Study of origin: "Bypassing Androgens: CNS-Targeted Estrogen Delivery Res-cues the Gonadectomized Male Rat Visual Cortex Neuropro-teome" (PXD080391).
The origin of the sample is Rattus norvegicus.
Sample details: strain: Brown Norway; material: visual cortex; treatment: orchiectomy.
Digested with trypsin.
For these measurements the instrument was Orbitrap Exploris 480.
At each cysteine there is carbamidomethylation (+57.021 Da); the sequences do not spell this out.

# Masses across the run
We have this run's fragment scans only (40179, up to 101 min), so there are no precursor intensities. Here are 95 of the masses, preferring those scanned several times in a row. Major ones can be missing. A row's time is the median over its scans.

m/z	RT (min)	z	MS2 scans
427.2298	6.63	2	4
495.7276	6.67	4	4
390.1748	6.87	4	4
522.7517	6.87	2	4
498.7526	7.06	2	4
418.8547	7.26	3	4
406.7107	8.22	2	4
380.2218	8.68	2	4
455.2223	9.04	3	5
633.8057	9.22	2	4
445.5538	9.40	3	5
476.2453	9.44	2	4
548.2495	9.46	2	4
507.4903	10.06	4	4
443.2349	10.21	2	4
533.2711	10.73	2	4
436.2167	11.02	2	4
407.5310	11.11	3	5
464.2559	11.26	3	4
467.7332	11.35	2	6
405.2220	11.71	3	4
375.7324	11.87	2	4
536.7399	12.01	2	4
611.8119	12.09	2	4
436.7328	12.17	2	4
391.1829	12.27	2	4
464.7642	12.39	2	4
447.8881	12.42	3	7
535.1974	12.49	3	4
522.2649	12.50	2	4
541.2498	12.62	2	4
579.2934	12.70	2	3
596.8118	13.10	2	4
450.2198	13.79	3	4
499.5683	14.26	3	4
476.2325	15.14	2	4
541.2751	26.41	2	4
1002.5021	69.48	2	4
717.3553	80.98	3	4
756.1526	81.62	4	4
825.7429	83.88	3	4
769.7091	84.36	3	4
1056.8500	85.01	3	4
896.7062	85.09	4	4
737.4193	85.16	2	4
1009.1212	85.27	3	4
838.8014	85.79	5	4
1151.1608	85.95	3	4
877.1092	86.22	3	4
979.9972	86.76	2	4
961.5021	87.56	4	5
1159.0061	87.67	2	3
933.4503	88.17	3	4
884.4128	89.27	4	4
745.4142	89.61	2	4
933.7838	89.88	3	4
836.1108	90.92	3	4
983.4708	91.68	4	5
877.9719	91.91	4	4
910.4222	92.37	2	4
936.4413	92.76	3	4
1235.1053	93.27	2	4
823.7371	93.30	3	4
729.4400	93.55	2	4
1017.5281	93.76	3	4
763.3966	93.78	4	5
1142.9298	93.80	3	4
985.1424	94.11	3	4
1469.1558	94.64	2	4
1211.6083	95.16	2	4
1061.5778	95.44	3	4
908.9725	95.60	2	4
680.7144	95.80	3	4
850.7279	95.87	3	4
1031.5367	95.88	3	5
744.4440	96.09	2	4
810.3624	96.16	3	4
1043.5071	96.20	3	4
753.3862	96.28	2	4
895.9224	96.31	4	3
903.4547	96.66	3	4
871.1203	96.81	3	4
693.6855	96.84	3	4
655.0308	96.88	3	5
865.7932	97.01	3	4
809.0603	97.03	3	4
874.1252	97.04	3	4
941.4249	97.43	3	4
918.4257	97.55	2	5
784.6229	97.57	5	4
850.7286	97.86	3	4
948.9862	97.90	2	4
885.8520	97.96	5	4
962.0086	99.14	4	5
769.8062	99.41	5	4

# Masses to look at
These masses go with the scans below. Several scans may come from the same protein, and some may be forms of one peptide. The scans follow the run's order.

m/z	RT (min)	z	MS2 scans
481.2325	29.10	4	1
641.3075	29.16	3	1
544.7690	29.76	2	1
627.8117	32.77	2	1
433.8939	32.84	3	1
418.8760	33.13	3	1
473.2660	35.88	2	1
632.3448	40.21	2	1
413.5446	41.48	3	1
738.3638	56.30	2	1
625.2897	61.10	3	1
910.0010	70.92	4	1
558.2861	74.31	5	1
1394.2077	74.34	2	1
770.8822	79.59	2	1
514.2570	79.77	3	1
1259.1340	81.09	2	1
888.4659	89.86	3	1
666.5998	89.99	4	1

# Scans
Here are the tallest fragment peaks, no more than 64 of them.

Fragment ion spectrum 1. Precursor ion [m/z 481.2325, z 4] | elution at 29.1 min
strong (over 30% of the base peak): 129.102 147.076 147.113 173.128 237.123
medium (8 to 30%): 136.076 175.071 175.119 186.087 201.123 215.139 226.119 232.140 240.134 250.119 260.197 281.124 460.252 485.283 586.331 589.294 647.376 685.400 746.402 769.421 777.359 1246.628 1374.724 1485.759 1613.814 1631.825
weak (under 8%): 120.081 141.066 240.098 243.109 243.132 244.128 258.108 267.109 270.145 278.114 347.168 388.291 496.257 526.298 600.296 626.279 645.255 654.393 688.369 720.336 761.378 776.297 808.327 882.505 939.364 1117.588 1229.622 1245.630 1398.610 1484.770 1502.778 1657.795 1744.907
Peak labels:
ion	m/z
y1 +K	147.113
y2 +L	260.197
y4 +HE	526.298
y5 +K	654.393
y6 +D	769.421
y7 +I	882.505
y14	1657.795
y1-H2O	129.102
a2	237.123
Y immonium	136.076
Matches:
* TYDRDNSGMIDKHELK (confidence 90%)
Protein: Programmed cell death protein 6 (Pdcd6, G3V7W1)

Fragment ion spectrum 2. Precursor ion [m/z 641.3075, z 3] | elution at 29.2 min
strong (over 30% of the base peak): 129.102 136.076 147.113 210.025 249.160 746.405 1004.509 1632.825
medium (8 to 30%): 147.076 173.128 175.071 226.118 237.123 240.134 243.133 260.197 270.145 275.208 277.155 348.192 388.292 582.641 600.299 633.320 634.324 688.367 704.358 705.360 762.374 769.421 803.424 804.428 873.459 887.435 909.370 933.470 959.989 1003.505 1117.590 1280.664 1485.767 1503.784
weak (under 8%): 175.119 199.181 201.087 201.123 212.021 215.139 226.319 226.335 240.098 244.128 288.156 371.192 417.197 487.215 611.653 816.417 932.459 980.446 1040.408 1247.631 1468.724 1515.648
The same neutral mass as scan 1, in a different charge state and at about the same time. Recurring here: scan 1's y1, y2 and y6.
Peak labels:
ion	m/z
y1 +K	147.113
y2 +L	260.197
y6	769.421
b8	909.370
b9 +M	1040.408
y1-H2O	129.102
a2	237.123
Y immonium	136.076
Matches:
* TYDRDNSGMIDKHELK (confidence 90%)
Protein: Programmed cell death protein 6 (Pdcd6, G3V7W1)
Likely also present: YLAEVAAGDDKK, charge 2, m/z 640.33; its peaks: y2 275.208, b2 277.155, b3 348.192, y6 633.320, y7 704.358, y8 803.424, y10 1003.505

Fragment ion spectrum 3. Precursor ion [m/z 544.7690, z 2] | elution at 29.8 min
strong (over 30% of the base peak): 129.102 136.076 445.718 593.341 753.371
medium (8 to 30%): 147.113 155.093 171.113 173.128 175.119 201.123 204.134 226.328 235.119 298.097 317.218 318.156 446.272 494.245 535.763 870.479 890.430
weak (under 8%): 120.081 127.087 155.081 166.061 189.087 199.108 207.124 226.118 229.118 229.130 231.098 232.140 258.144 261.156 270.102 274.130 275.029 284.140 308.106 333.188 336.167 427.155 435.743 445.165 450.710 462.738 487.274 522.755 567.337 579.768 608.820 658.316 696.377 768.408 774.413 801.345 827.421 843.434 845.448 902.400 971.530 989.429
Peak labels:
ion	m/z
y1 +R	175.119
y2 +G	232.140
y3 +T	333.188
y4 +L	446.272
y5 +F	593.341
y6 +C	753.371
y7 +H	890.430
y7++	445.718
y8++ +P	494.245
b2 +TP	199.108
b3 +H	336.167
b3-H2O	318.156
a2	171.113
prec-H2O++	535.763
internal PH-CO	207.124
internal PH	235.119
internal HC-CO	270.102
internal HC	298.097
internal CF	308.106
internal HCF	445.165
F immonium	120.081
Matches:
* TPHCFLTGR (confidence 99%)
Protein: Isoaspartyl peptidase/L-asparaginase (Asrgl1, Q8VI04)

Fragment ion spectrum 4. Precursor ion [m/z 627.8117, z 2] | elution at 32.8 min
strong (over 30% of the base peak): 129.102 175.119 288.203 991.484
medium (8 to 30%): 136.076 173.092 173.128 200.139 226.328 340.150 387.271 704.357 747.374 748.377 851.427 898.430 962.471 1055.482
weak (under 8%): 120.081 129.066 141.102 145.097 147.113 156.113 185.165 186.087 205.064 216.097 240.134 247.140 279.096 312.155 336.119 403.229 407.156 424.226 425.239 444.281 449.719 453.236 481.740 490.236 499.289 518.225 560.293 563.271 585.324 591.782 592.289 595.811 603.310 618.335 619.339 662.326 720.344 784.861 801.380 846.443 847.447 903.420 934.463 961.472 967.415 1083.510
Peak labels:
ion	m/z
y1 +R	175.119
y2 +L	288.203
y3 +D	403.229
y5 +AE	603.310
y6 +T	704.357
y7 +F	851.427
y9 +GM[Oxidation]	1055.482
y10++ +K	592.289
b2 +AK	200.139
b9	967.415
y8-CH4SO	934.463
y9-CH4SO	991.484
y10-CH4SO++	560.293
b3-NH3	240.134
b9-CH4SO	903.420
prec-CH4SO++	595.811
F immonium	120.081
Matches:
* AKGM[Oxidation]FTAEDLR (confidence 99%)
Protein: V-type proton ATPase subunit F (Atp6v1f, P50408)

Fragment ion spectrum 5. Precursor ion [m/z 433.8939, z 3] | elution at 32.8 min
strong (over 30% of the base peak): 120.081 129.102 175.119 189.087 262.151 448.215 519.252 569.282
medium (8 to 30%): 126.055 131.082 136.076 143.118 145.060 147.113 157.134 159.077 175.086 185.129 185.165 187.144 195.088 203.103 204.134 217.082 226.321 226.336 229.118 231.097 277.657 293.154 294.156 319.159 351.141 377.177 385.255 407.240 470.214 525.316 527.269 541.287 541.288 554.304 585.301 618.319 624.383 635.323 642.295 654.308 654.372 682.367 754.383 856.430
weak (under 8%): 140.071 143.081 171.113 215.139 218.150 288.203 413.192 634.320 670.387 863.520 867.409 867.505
Peak labels:
ion	m/z
y1 +K	147.113
y5	618.319
b2 +AA	143.081
b8	585.301
y1-H2O	129.102
y7-H2O	754.383
Matches:
* AAGIGASGPGEERK (confidence 35%)
Protein: Myosin light chain kinase, smooth muscle (Mylk, D3ZFU9), if the peptide is right

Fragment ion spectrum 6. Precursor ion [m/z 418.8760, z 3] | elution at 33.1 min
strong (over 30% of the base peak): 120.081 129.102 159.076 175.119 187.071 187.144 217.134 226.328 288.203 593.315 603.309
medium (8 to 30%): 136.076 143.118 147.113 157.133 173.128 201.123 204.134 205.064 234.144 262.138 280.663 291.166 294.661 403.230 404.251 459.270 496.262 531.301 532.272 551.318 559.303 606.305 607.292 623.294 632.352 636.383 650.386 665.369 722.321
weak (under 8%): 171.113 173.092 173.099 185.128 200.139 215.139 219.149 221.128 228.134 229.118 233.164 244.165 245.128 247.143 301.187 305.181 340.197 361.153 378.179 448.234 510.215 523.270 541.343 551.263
Same neutral mass as scan 4, at another charge and at about the same time. The peaks in common include scan 4's b2, y1, y2, y3 and y5.
Peak labels:
ion	m/z
y1 +R	175.119
y2 +L	288.203
y3 +D	403.230
y4 +E	532.272
y5 +A	603.309
b2 +AK	200.139
b5 +GM[Oxidation]F	551.263
b3-H2O++	120.081
b4-CH4SO	340.197
a5	523.270
Matches:
* AKGM[Oxidation]FTAEDLR (confidence 99%)
Protein: V-type proton ATPase subunit F (Atp6v1f, P50408)
Likely also present: GEVFIGSK, charge 2, m/z 418.73; its peaks: y1 147.113, b2 187.071, y2 234.144, y3 291.166, y4 404.251, y5 551.318, y6 650.386

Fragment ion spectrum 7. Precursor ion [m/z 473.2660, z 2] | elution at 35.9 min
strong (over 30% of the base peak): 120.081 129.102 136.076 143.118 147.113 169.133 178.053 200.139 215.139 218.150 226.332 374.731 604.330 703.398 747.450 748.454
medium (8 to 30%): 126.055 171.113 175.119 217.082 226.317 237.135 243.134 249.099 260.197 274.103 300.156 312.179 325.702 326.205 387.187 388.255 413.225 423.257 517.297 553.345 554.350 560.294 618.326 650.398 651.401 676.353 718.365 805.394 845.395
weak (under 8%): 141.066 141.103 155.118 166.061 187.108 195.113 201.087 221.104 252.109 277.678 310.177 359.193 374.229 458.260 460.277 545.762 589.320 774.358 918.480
Peak labels:
ion	m/z
y1 +K	147.113
y2 +A	218.150
y4 +GI	388.255
y5 +E	517.297
y6 +S	604.330
y7 +V	703.398
b2 +EL	243.134
y1-H2O	129.102
y2-H2O	200.139
a2	215.139
internal SEG	274.103
internal EGI	300.156
internal SEGI	387.187
Matches:
* ELVSEGIAK (confidence 99%)
Protein: Isoaspartyl peptidase/L-asparaginase (Asrgl1, Q8VI04)

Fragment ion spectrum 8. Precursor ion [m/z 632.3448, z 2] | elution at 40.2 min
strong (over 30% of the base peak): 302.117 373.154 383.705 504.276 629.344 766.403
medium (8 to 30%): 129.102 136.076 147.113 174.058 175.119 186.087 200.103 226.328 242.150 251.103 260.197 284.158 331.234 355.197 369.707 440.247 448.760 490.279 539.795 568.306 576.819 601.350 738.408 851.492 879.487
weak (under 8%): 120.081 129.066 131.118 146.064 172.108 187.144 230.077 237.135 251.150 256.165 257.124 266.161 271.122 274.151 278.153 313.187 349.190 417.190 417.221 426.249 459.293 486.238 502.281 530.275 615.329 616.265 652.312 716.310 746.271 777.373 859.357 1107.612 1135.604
Peak labels:
ion	m/z
y1 +K	147.113
y2 +L	260.197
y3 +A	331.234
y4 +Q	459.293
y1-H2O	129.102
b2-H2O	271.122
Matches:
* KCSVSRSQALK (confidence 70%)
Protein: RCG48500, isoform CRA_a (Msx3, A6HXF0), if the peptide is right

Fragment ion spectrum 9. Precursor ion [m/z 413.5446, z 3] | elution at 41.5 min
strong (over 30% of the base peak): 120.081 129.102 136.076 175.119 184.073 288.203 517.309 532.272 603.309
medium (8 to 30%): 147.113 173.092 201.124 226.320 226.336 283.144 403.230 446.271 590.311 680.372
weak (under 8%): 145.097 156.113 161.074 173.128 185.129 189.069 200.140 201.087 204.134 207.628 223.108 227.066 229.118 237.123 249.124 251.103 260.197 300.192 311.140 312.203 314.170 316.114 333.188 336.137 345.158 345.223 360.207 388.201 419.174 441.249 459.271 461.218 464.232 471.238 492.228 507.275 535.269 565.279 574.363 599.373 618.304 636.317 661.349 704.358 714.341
Relative to scan 6, the neutral mass is about 15.99 Da lighter. Shared peaks include scan 6's b2, y1, y2, y3, y4 and y5. Moved by the same mass: that scan's b5 to 535.269.
Peak labels:
ion	m/z
y1 +R	175.119
y2 +L	288.203
y3 +D	403.230
y4 +E	532.272
y5 +A	603.309
y6 +T	704.358
b2 +AK	200.140
b4 +GM	388.201
b5 +F	535.269
b6 +T	636.317
b3-H2O++	120.081
b6-H2O	618.304
a4	360.207
a5	507.275
internal TA-CO	145.097
internal GM-CO	161.074
internal TA	173.092
internal GM	189.069
internal AE	201.087
internal DL-CO	201.124
internal DL	229.118
internal FT	249.124
internal AED	316.114
internal GMF	336.137
internal KGMF	464.232
Matches:
* AKGMFTAEDLR (confidence 99%)
Protein: V-type proton ATPase subunit F (Atp6v1f, P50408)
Likely also present: FYALSAR, charge 2, m/z 414.22; its peaks: b2 311.140, y3 333.188, y4 446.271, y5 517.309, y6 680.372

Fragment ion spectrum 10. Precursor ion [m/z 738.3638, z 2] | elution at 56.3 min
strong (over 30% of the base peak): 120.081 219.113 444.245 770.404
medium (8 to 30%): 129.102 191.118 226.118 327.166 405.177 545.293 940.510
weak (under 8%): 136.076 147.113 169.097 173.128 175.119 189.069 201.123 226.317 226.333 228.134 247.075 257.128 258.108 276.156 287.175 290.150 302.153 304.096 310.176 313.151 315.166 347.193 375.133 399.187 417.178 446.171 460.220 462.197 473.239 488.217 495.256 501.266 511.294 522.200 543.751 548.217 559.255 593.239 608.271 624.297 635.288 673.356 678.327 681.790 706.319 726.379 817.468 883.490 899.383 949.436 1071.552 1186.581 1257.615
Peak labels:
ion	m/z
y1 +K	147.113
y2 +E	276.156
y3 +A	347.193
y4 +P	444.245
y5 +T	545.293
y6 +Q	673.356
y7 +P	770.404
y8 +I	883.490
y9 +G	940.510
y10 +M	1071.552
y11 +D	1186.581
y12 +A	1257.615
b2 +FA	219.113
b3 +A	290.150
b4 +D	405.177
b6 +MG	593.239
b7 +I	706.319
y1-H2O	129.102
a2	191.118
a7	678.327
internal PA	169.097
internal MG	189.069
internal PQ	226.118
internal DM	247.075
internal AAD	258.108
internal MGI	302.153
internal DMG	304.096
internal PQT	327.166
internal ADMG	375.133
internal TPAE	399.187
internal DMGI	417.178
internal PQTPA	495.256
internal PQTPAE	624.297
F immonium	120.081
Matches:
* FAADMGIPQTPAEK (confidence 99%)
Protein: Isoaspartyl peptidase/L-asparaginase (Asrgl1, Q8VI04)

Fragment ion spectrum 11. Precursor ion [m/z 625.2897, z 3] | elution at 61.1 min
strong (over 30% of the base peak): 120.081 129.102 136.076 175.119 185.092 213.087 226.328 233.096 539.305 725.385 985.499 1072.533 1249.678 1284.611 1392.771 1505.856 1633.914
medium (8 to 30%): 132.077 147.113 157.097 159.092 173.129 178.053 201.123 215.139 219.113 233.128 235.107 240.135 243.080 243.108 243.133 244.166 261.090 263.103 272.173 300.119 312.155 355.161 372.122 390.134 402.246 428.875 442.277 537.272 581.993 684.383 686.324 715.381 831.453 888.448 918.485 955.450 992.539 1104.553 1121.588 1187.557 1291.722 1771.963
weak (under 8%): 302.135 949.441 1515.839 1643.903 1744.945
Peak labels:
ion	m/z
y1 +R	175.119
y3 +QV	402.246
y4 +H	539.305
y5 +W	725.385
y6 +Y	888.448
y7 +P	985.499
y8 +S	1072.533
y9 +D	1187.557
y10 +P	1284.611
y11++ +S	686.324
b2 +EM	261.090
b3 +E	390.134
b2-H2O	243.080
b3-H2O	372.122
a2	233.096
internal SPD	300.119
Y immonium	136.076
W immonium	159.092
Matches:
* EMELSPDSPYWHQVR (confidence 99%)
Protein: Putative phospholipase B-like 2 (Plbd2, Q4QQW8)

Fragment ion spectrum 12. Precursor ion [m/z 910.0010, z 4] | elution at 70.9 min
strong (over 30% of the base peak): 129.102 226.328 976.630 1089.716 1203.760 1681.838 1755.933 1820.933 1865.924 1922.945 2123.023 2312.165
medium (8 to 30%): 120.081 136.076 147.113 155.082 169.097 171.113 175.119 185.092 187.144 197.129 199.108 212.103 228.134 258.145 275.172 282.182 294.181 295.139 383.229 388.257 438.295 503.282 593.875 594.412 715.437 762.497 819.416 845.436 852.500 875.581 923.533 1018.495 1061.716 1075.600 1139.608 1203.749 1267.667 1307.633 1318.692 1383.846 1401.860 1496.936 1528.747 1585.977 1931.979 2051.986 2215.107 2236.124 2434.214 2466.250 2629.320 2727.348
Peak labels:
ion	m/z
y1 +K	147.113
y2 +Q	275.172
y3 +L	388.257
y4 +D	503.282
y6 +LV	715.437
y7 +H	852.500
y8 +A	923.533
y10 +SE	1139.608
y12 +GA	1267.667
y16	1681.838
y18 +PS	1865.924
y19 +G	1922.945
y20 +E	2051.986
y21 +A	2123.023
y22 +I	2236.124
y24 +PT	2434.214
b5	594.412
b7 +PA	762.497
b8 +L	875.581
b8++	438.295
b9 +T	976.630
b10 +I	1089.716
b11 +N	1203.760
b13 +PT	1401.860
b15 +IA	1585.977
y1-H2O	129.102
y2-NH3	258.145
b11-NH3++	593.875
b13-H2O	1383.846
b14-H2O	1496.936
a10	1061.716
internal GP	155.082
internal PA	169.097
internal PT-CO	171.113
internal PS	185.092
internal PV	197.129
internal PT	199.108
internal NP	212.103
internal IN	228.134
internal LPA	282.182
internal PALT	383.229
Matches:
* RKPVLPALTINPTIAEGPSPTSEGASEAHLVDLQK (confidence 90%)
Protein: Dual specificity mitogen-activated protein kinase kinase 2 (Map2k2, P36506)

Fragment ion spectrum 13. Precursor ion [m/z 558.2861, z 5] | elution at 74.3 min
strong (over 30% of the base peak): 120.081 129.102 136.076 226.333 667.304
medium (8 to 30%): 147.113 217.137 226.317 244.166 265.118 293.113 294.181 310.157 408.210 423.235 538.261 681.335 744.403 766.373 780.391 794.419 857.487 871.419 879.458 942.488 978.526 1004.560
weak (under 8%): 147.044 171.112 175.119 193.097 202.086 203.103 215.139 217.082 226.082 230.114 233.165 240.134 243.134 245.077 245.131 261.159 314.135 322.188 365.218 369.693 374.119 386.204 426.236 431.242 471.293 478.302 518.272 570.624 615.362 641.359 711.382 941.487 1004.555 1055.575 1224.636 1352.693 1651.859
Peak labels:
ion	m/z
y1 +R	175.119
y2 +F	322.188
y3 +T	423.235
y4 +D	538.261
y5 +E	667.304
y6 +I	780.391
b3 +NRH	408.210
b5++ +PN	310.157
b6 +F	766.373
b7 +L	879.458
b8 +V	978.526
b14	1651.859
F immonium	120.081
Matches:
* NRHPNFLVVEKDTTINEIEDTFR (confidence 99%)
Protein: V-type proton ATPase subunit F (Atp6v1f, P50408)
Likely also present: LKTQPTDEEMLFIYSHFK, charge 4, m/z 557.53; its peaks: y1 147.113, y2 294.181, y3 431.242, b4 471.293, y4 518.272, y5 681.335, y6 794.419, y7 941.487

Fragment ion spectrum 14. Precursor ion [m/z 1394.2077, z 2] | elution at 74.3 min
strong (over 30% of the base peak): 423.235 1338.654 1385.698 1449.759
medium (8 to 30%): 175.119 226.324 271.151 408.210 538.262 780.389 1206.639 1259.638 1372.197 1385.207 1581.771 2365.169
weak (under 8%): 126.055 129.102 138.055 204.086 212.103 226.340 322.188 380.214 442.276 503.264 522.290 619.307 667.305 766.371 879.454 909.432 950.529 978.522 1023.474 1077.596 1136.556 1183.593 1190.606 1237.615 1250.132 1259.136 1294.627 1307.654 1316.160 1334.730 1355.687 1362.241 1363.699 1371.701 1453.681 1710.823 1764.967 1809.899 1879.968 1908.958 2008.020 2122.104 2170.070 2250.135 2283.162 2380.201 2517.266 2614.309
The same neutral mass as scan 13, at another charge and at about the same time. Shared peaks include scan 13's b7, b8, y1, y2, y3, y4, y5 and y6.
Peak labels:
ion	m/z
y1 +R	175.119
y2 +F	322.188
y3 +T	423.235
y4 +D	538.262
y5 +E	667.305
y6 +I	780.389
y7 +E	909.432
y8 +N	1023.474
y9 +I	1136.556
y10 +T	1237.615
y11 +T	1338.654
y12 +D	1453.681
y13 +K	1581.771
y14 +E	1710.823
y15 +V	1809.899
y16 +V	1908.958
y19 +NFL	2283.162
y20 +P	2380.201
y20++	1190.606
y21 +H	2517.266
y21++	1259.136
b2 +NR	271.151
b3 +H	408.210
b5 +PN	619.307
b6 +F	766.371
b7 +L	879.454
b8 +V	978.522
b9 +V	1077.596
b10 +E	1206.639
b11 +K	1334.730
b12 +D	1449.759
b17	2008.020
b19 +IE	2250.135
b20 +D	2365.169
y21-H2O++	1250.132
a3	380.214
a8	950.529
prec-H2O++	1385.207
prec-NH3++	1385.698
internal PN	212.103
y21++ isotope	1259.638
Matches:
* NRHPNFLVVEKDTTINEIEDTFR (confidence 99%)
Protein: V-type proton ATPase subunit F (Atp6v1f, P50408)

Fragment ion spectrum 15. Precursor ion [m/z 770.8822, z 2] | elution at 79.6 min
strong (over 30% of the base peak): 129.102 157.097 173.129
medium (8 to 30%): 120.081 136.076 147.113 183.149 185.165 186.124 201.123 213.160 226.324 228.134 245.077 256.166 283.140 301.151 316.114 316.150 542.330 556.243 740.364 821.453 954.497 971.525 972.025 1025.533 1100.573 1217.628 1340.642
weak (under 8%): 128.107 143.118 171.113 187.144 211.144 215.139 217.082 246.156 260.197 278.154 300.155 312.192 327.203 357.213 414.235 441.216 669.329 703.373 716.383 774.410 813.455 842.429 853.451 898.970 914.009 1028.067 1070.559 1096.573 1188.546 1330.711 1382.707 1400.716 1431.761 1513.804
Peak labels:
ion	m/z
y1 +K	147.113
y2 +M	278.154
y3 +Y	441.216
y4 +D	556.243
y5 +L	669.329
y6 +A	740.364
y7 +L	853.451
y8 +T	954.497
y9 +A	1025.533
y10 +A	1096.573
y12 +DE	1340.642
b2 +TV	201.123
b3 +D	316.150
y1-H2O	129.102
a2	173.129
internal ALD	300.155
internal DEA	316.114
internal AATL	357.213
Y immonium	136.076
Matches:
* TVDEAATLALDYMK (confidence 99%)
Protein: Isoaspartyl peptidase/L-asparaginase (Asrgl1, Q8VI04)

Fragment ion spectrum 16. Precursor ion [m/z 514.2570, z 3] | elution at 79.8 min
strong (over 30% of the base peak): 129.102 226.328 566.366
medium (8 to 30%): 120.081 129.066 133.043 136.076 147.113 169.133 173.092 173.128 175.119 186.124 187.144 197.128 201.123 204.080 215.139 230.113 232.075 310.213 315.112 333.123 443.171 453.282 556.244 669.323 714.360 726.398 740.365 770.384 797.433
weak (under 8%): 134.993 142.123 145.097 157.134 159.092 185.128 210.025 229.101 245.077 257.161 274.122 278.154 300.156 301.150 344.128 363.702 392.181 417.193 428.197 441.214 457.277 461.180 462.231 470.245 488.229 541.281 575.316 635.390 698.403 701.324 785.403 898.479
Same neutral mass as scan 15, at another charge and at about the same time. Recurring here: scan 15's b2, y1, y2, y3, y4, y5 and y6.
Peak labels:
ion	m/z
y1 +K	147.113
y2 +M	278.154
y3 +Y	441.214
y4 +D	556.244
y5 +L	669.323
y6 +A	740.365
b2 +TV	201.123
y1-H2O	129.102
a2	173.128
Y immonium	136.076
Matches:
* TVDEAATLALDYMK (confidence 90%)
Protein: Isoaspartyl peptidase/L-asparaginase (Asrgl1, Q8VI04)

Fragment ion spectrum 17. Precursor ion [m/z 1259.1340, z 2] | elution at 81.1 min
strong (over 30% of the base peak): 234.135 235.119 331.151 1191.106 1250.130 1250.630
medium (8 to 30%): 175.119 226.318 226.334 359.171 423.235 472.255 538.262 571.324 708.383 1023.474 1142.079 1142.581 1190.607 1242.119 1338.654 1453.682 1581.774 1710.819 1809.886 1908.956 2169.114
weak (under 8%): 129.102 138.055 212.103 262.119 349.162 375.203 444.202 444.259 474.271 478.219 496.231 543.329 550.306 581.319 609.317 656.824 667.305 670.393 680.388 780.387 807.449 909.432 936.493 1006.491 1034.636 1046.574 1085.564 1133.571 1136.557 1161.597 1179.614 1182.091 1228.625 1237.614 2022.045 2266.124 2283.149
Compared with scan 13, this peptide measures about 270.14 Da lighter. Recurring here: that scan's y1, y3, y4, y5 and y6. Shifted by that mass: that scan's b6 to 496.231 (b4 here), b7 to 609.317 (b5 here), b8 to 708.383 (b6 here).
Peak labels:
ion	m/z
y1 +R	175.119
y3 +TF	423.235
y4 +D	538.262
y5 +E	667.305
y6 +I	780.387
y7 +E	909.432
y8 +N	1023.474
y9 +I	1136.557
y10 +T	1237.614
y11 +T	1338.654
y12 +D	1453.682
y13 +K	1581.774
y14 +E	1710.819
y15 +V	1809.886
y16 +V	1908.956
y17 +L	2022.045
y18 +F	2169.114
y19 +N	2283.149
y19++	1142.079
y20++ +P	1190.607
b2 +HP	235.119
b3 +N	349.162
b4 +F	496.231
b5 +L	609.317
b6 +V	708.383
b7 +V	807.449
b8 +E	936.493
b10 +KD	1179.614
y19-NH3	2266.124
y19-NH3++	1133.571
y20-NH3++	1182.091
b3-H2O	331.151
b4-H2O	478.219
b9-H2O	1046.574
b10-H2O	1161.597
a5	581.319
a6	680.388
prec-H2O++	1250.130
prec-NH3++	1250.630
internal PN	212.103
internal NF	262.119
internal PNF	359.171
internal NFL	375.203
internal PNFL	472.255
internal NFLV	474.271
internal PNFLV	571.324
internal PNFLVV	670.393
y19++ isotope	1142.581
y20++ isotope	1191.106
Matches:
* HPNFLVVEKDTTINEIEDTFR (confidence 99%)
Protein: V-type proton ATPase subunit F (Atp6v1f, P50408)

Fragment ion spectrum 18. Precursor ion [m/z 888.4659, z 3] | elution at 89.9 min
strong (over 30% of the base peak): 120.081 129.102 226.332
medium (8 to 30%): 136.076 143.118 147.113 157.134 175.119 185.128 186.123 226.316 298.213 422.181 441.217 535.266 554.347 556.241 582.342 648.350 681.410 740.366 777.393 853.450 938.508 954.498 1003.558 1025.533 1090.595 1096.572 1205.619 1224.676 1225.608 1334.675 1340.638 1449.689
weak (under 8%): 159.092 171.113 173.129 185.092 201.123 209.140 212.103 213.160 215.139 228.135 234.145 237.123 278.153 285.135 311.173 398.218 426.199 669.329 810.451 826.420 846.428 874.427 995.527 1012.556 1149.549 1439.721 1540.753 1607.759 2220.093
Compared with scan 15, this peptide measures about 1122.63 Da heavier. The peaks in common include that scan's y4, y5, y6, y7, y8, y9, y10 and y12.
Peak labels:
ion	m/z
y1 +K	147.113
y2 +M	278.153
y3 +Y	441.217
y4 +D	556.241
y5 +L	669.329
y6 +A	740.366
y7 +L	853.450
y8 +T	954.498
y9 +A	1025.533
y10 +A	1096.572
y11 +E	1225.608
y12 +D	1340.638
y13 +V	1439.721
y14 +T	1540.753
b2 +LA	185.128
b3 +L	298.213
b5 +FH	582.342
b6 +V	681.410
b7 +E	810.451
b8 +Q	938.508
b9 +G	995.527
b11 +KT	1224.676
y1-H2O	129.102
y15-NH3++	826.420
a2	157.134
a5	554.347
internal TV-CO	173.129
internal GK	186.123
internal TV	201.123
internal TL	215.139
internal FH	285.135
internal LFH	398.218
F immonium	120.081
Y immonium	136.076
Matches:
* LALFHVEQGKTVDEAATLALDYMK (confidence 99%)
Protein: Isoaspartyl peptidase/L-asparaginase (Asrgl1, Q8VI04)

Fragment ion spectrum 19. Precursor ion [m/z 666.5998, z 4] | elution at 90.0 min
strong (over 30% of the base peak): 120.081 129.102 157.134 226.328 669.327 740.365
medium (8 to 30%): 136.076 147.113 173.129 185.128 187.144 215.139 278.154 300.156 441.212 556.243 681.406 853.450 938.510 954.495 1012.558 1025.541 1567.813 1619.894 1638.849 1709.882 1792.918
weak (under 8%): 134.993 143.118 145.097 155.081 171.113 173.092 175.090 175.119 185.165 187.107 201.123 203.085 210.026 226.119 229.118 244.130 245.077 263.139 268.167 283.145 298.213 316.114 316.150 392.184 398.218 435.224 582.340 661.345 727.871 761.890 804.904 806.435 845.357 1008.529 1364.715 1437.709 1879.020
The same neutral mass as scan 18, at another charge and at about the same time. Shared peaks include scan 18's y2, y3, y4, y5, y6, y7, y8 and y9.
Peak labels:
ion	m/z
y1 +K	147.113
y2 +M	278.154
y3 +Y	441.212
y4 +D	556.243
y5 +L	669.327
y6 +A	740.365
y7 +L	853.450
y8 +T	954.495
y9 +A	1025.541
b2 +LA	185.128
b3 +L	298.213
b5 +FH	582.340
b6 +V	681.406
b8 +EQ	938.510
b14	1567.813
b15 +A	1638.849
b16 +A	1709.882
y1-H2O	129.102
b17-H2O	1792.918
a2	157.134
internal AT-CO	145.097
internal AT-H2O	155.081
internal AT	173.092
internal TV-CO	173.129
internal TL-CO	187.144
internal TV	201.123
internal TL	215.139
internal AAT-H2O	226.119
internal VE	229.118
internal AAT	244.130
internal DE	245.077
internal ALD	300.156
internal DEA	316.114
internal TVD	316.150
internal LDY	392.184
internal LFH	398.218
F immonium	120.081
Y immonium	136.076
Matches:
* LALFHVEQGKTVDEAATLALDYMK (confidence 99%)
Protein: Isoaspartyl peptidase/L-asparaginase (Asrgl1, Q8VI04)

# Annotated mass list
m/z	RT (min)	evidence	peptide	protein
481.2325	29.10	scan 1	TYDRDNSGMIDKHELK	Pdcd6
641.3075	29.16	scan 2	TYDRDNSGMIDKHELK	Pdcd6
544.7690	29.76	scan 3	TPHCFLTGR	Asrgl1
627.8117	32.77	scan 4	AKGM[Oxidation]FTAEDLR	Atp6v1f
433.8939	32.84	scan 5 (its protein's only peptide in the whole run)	AAGIGASGPGEERK (only a guess)	Mylk, if the peptide is right (rests on one peptide)
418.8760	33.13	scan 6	AKGM[Oxidation]FTAEDLR	Atp6v1f
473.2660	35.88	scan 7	ELVSEGIAK	Asrgl1
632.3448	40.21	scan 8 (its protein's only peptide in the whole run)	KCSVSRSQALK (uncertain)	Msx3, if the peptide is right (rests on one peptide)
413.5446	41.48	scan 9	AKGMFTAEDLR	Atp6v1f
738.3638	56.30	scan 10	FAADMGIPQTPAEK	Asrgl1
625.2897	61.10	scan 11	EMELSPDSPYWHQVR	Plbd2
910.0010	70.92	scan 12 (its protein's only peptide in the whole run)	RKPVLPALTINPTIAEGPSPTSEGASEAHLVDLQK	Map2k2 (rests on one peptide)
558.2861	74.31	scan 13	NRHPNFLVVEKDTTINEIEDTFR	Atp6v1f
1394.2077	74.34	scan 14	NRHPNFLVVEKDTTINEIEDTFR	Atp6v1f
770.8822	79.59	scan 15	TVDEAATLALDYMK	Asrgl1
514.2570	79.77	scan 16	TVDEAATLALDYMK	Asrgl1
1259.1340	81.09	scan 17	HPNFLVVEKDTTINEIEDTFR	Atp6v1f
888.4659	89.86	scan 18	LALFHVEQGKTVDEAATLALDYMK	Asrgl1
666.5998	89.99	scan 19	LALFHVEQGKTVDEAATLALDYMK	Asrgl1

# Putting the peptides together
- Scans 3, 7, 10, 15, 16, 18 and 19: 5 peptides of Isoaspartyl peptidase/L-asparaginase (Asrgl1, Q8VI04). These scans cover residues 44-52, 135-143, 148-161 and 256-279 of its 333 residues.
- Scans 4, 6, 9, 13, 14 and 17: 3 peptides of V-type proton ATPase subunit F (Atp6v1f, P50408). These scans cover residues 31-53 and 109-119 of its 119 residues.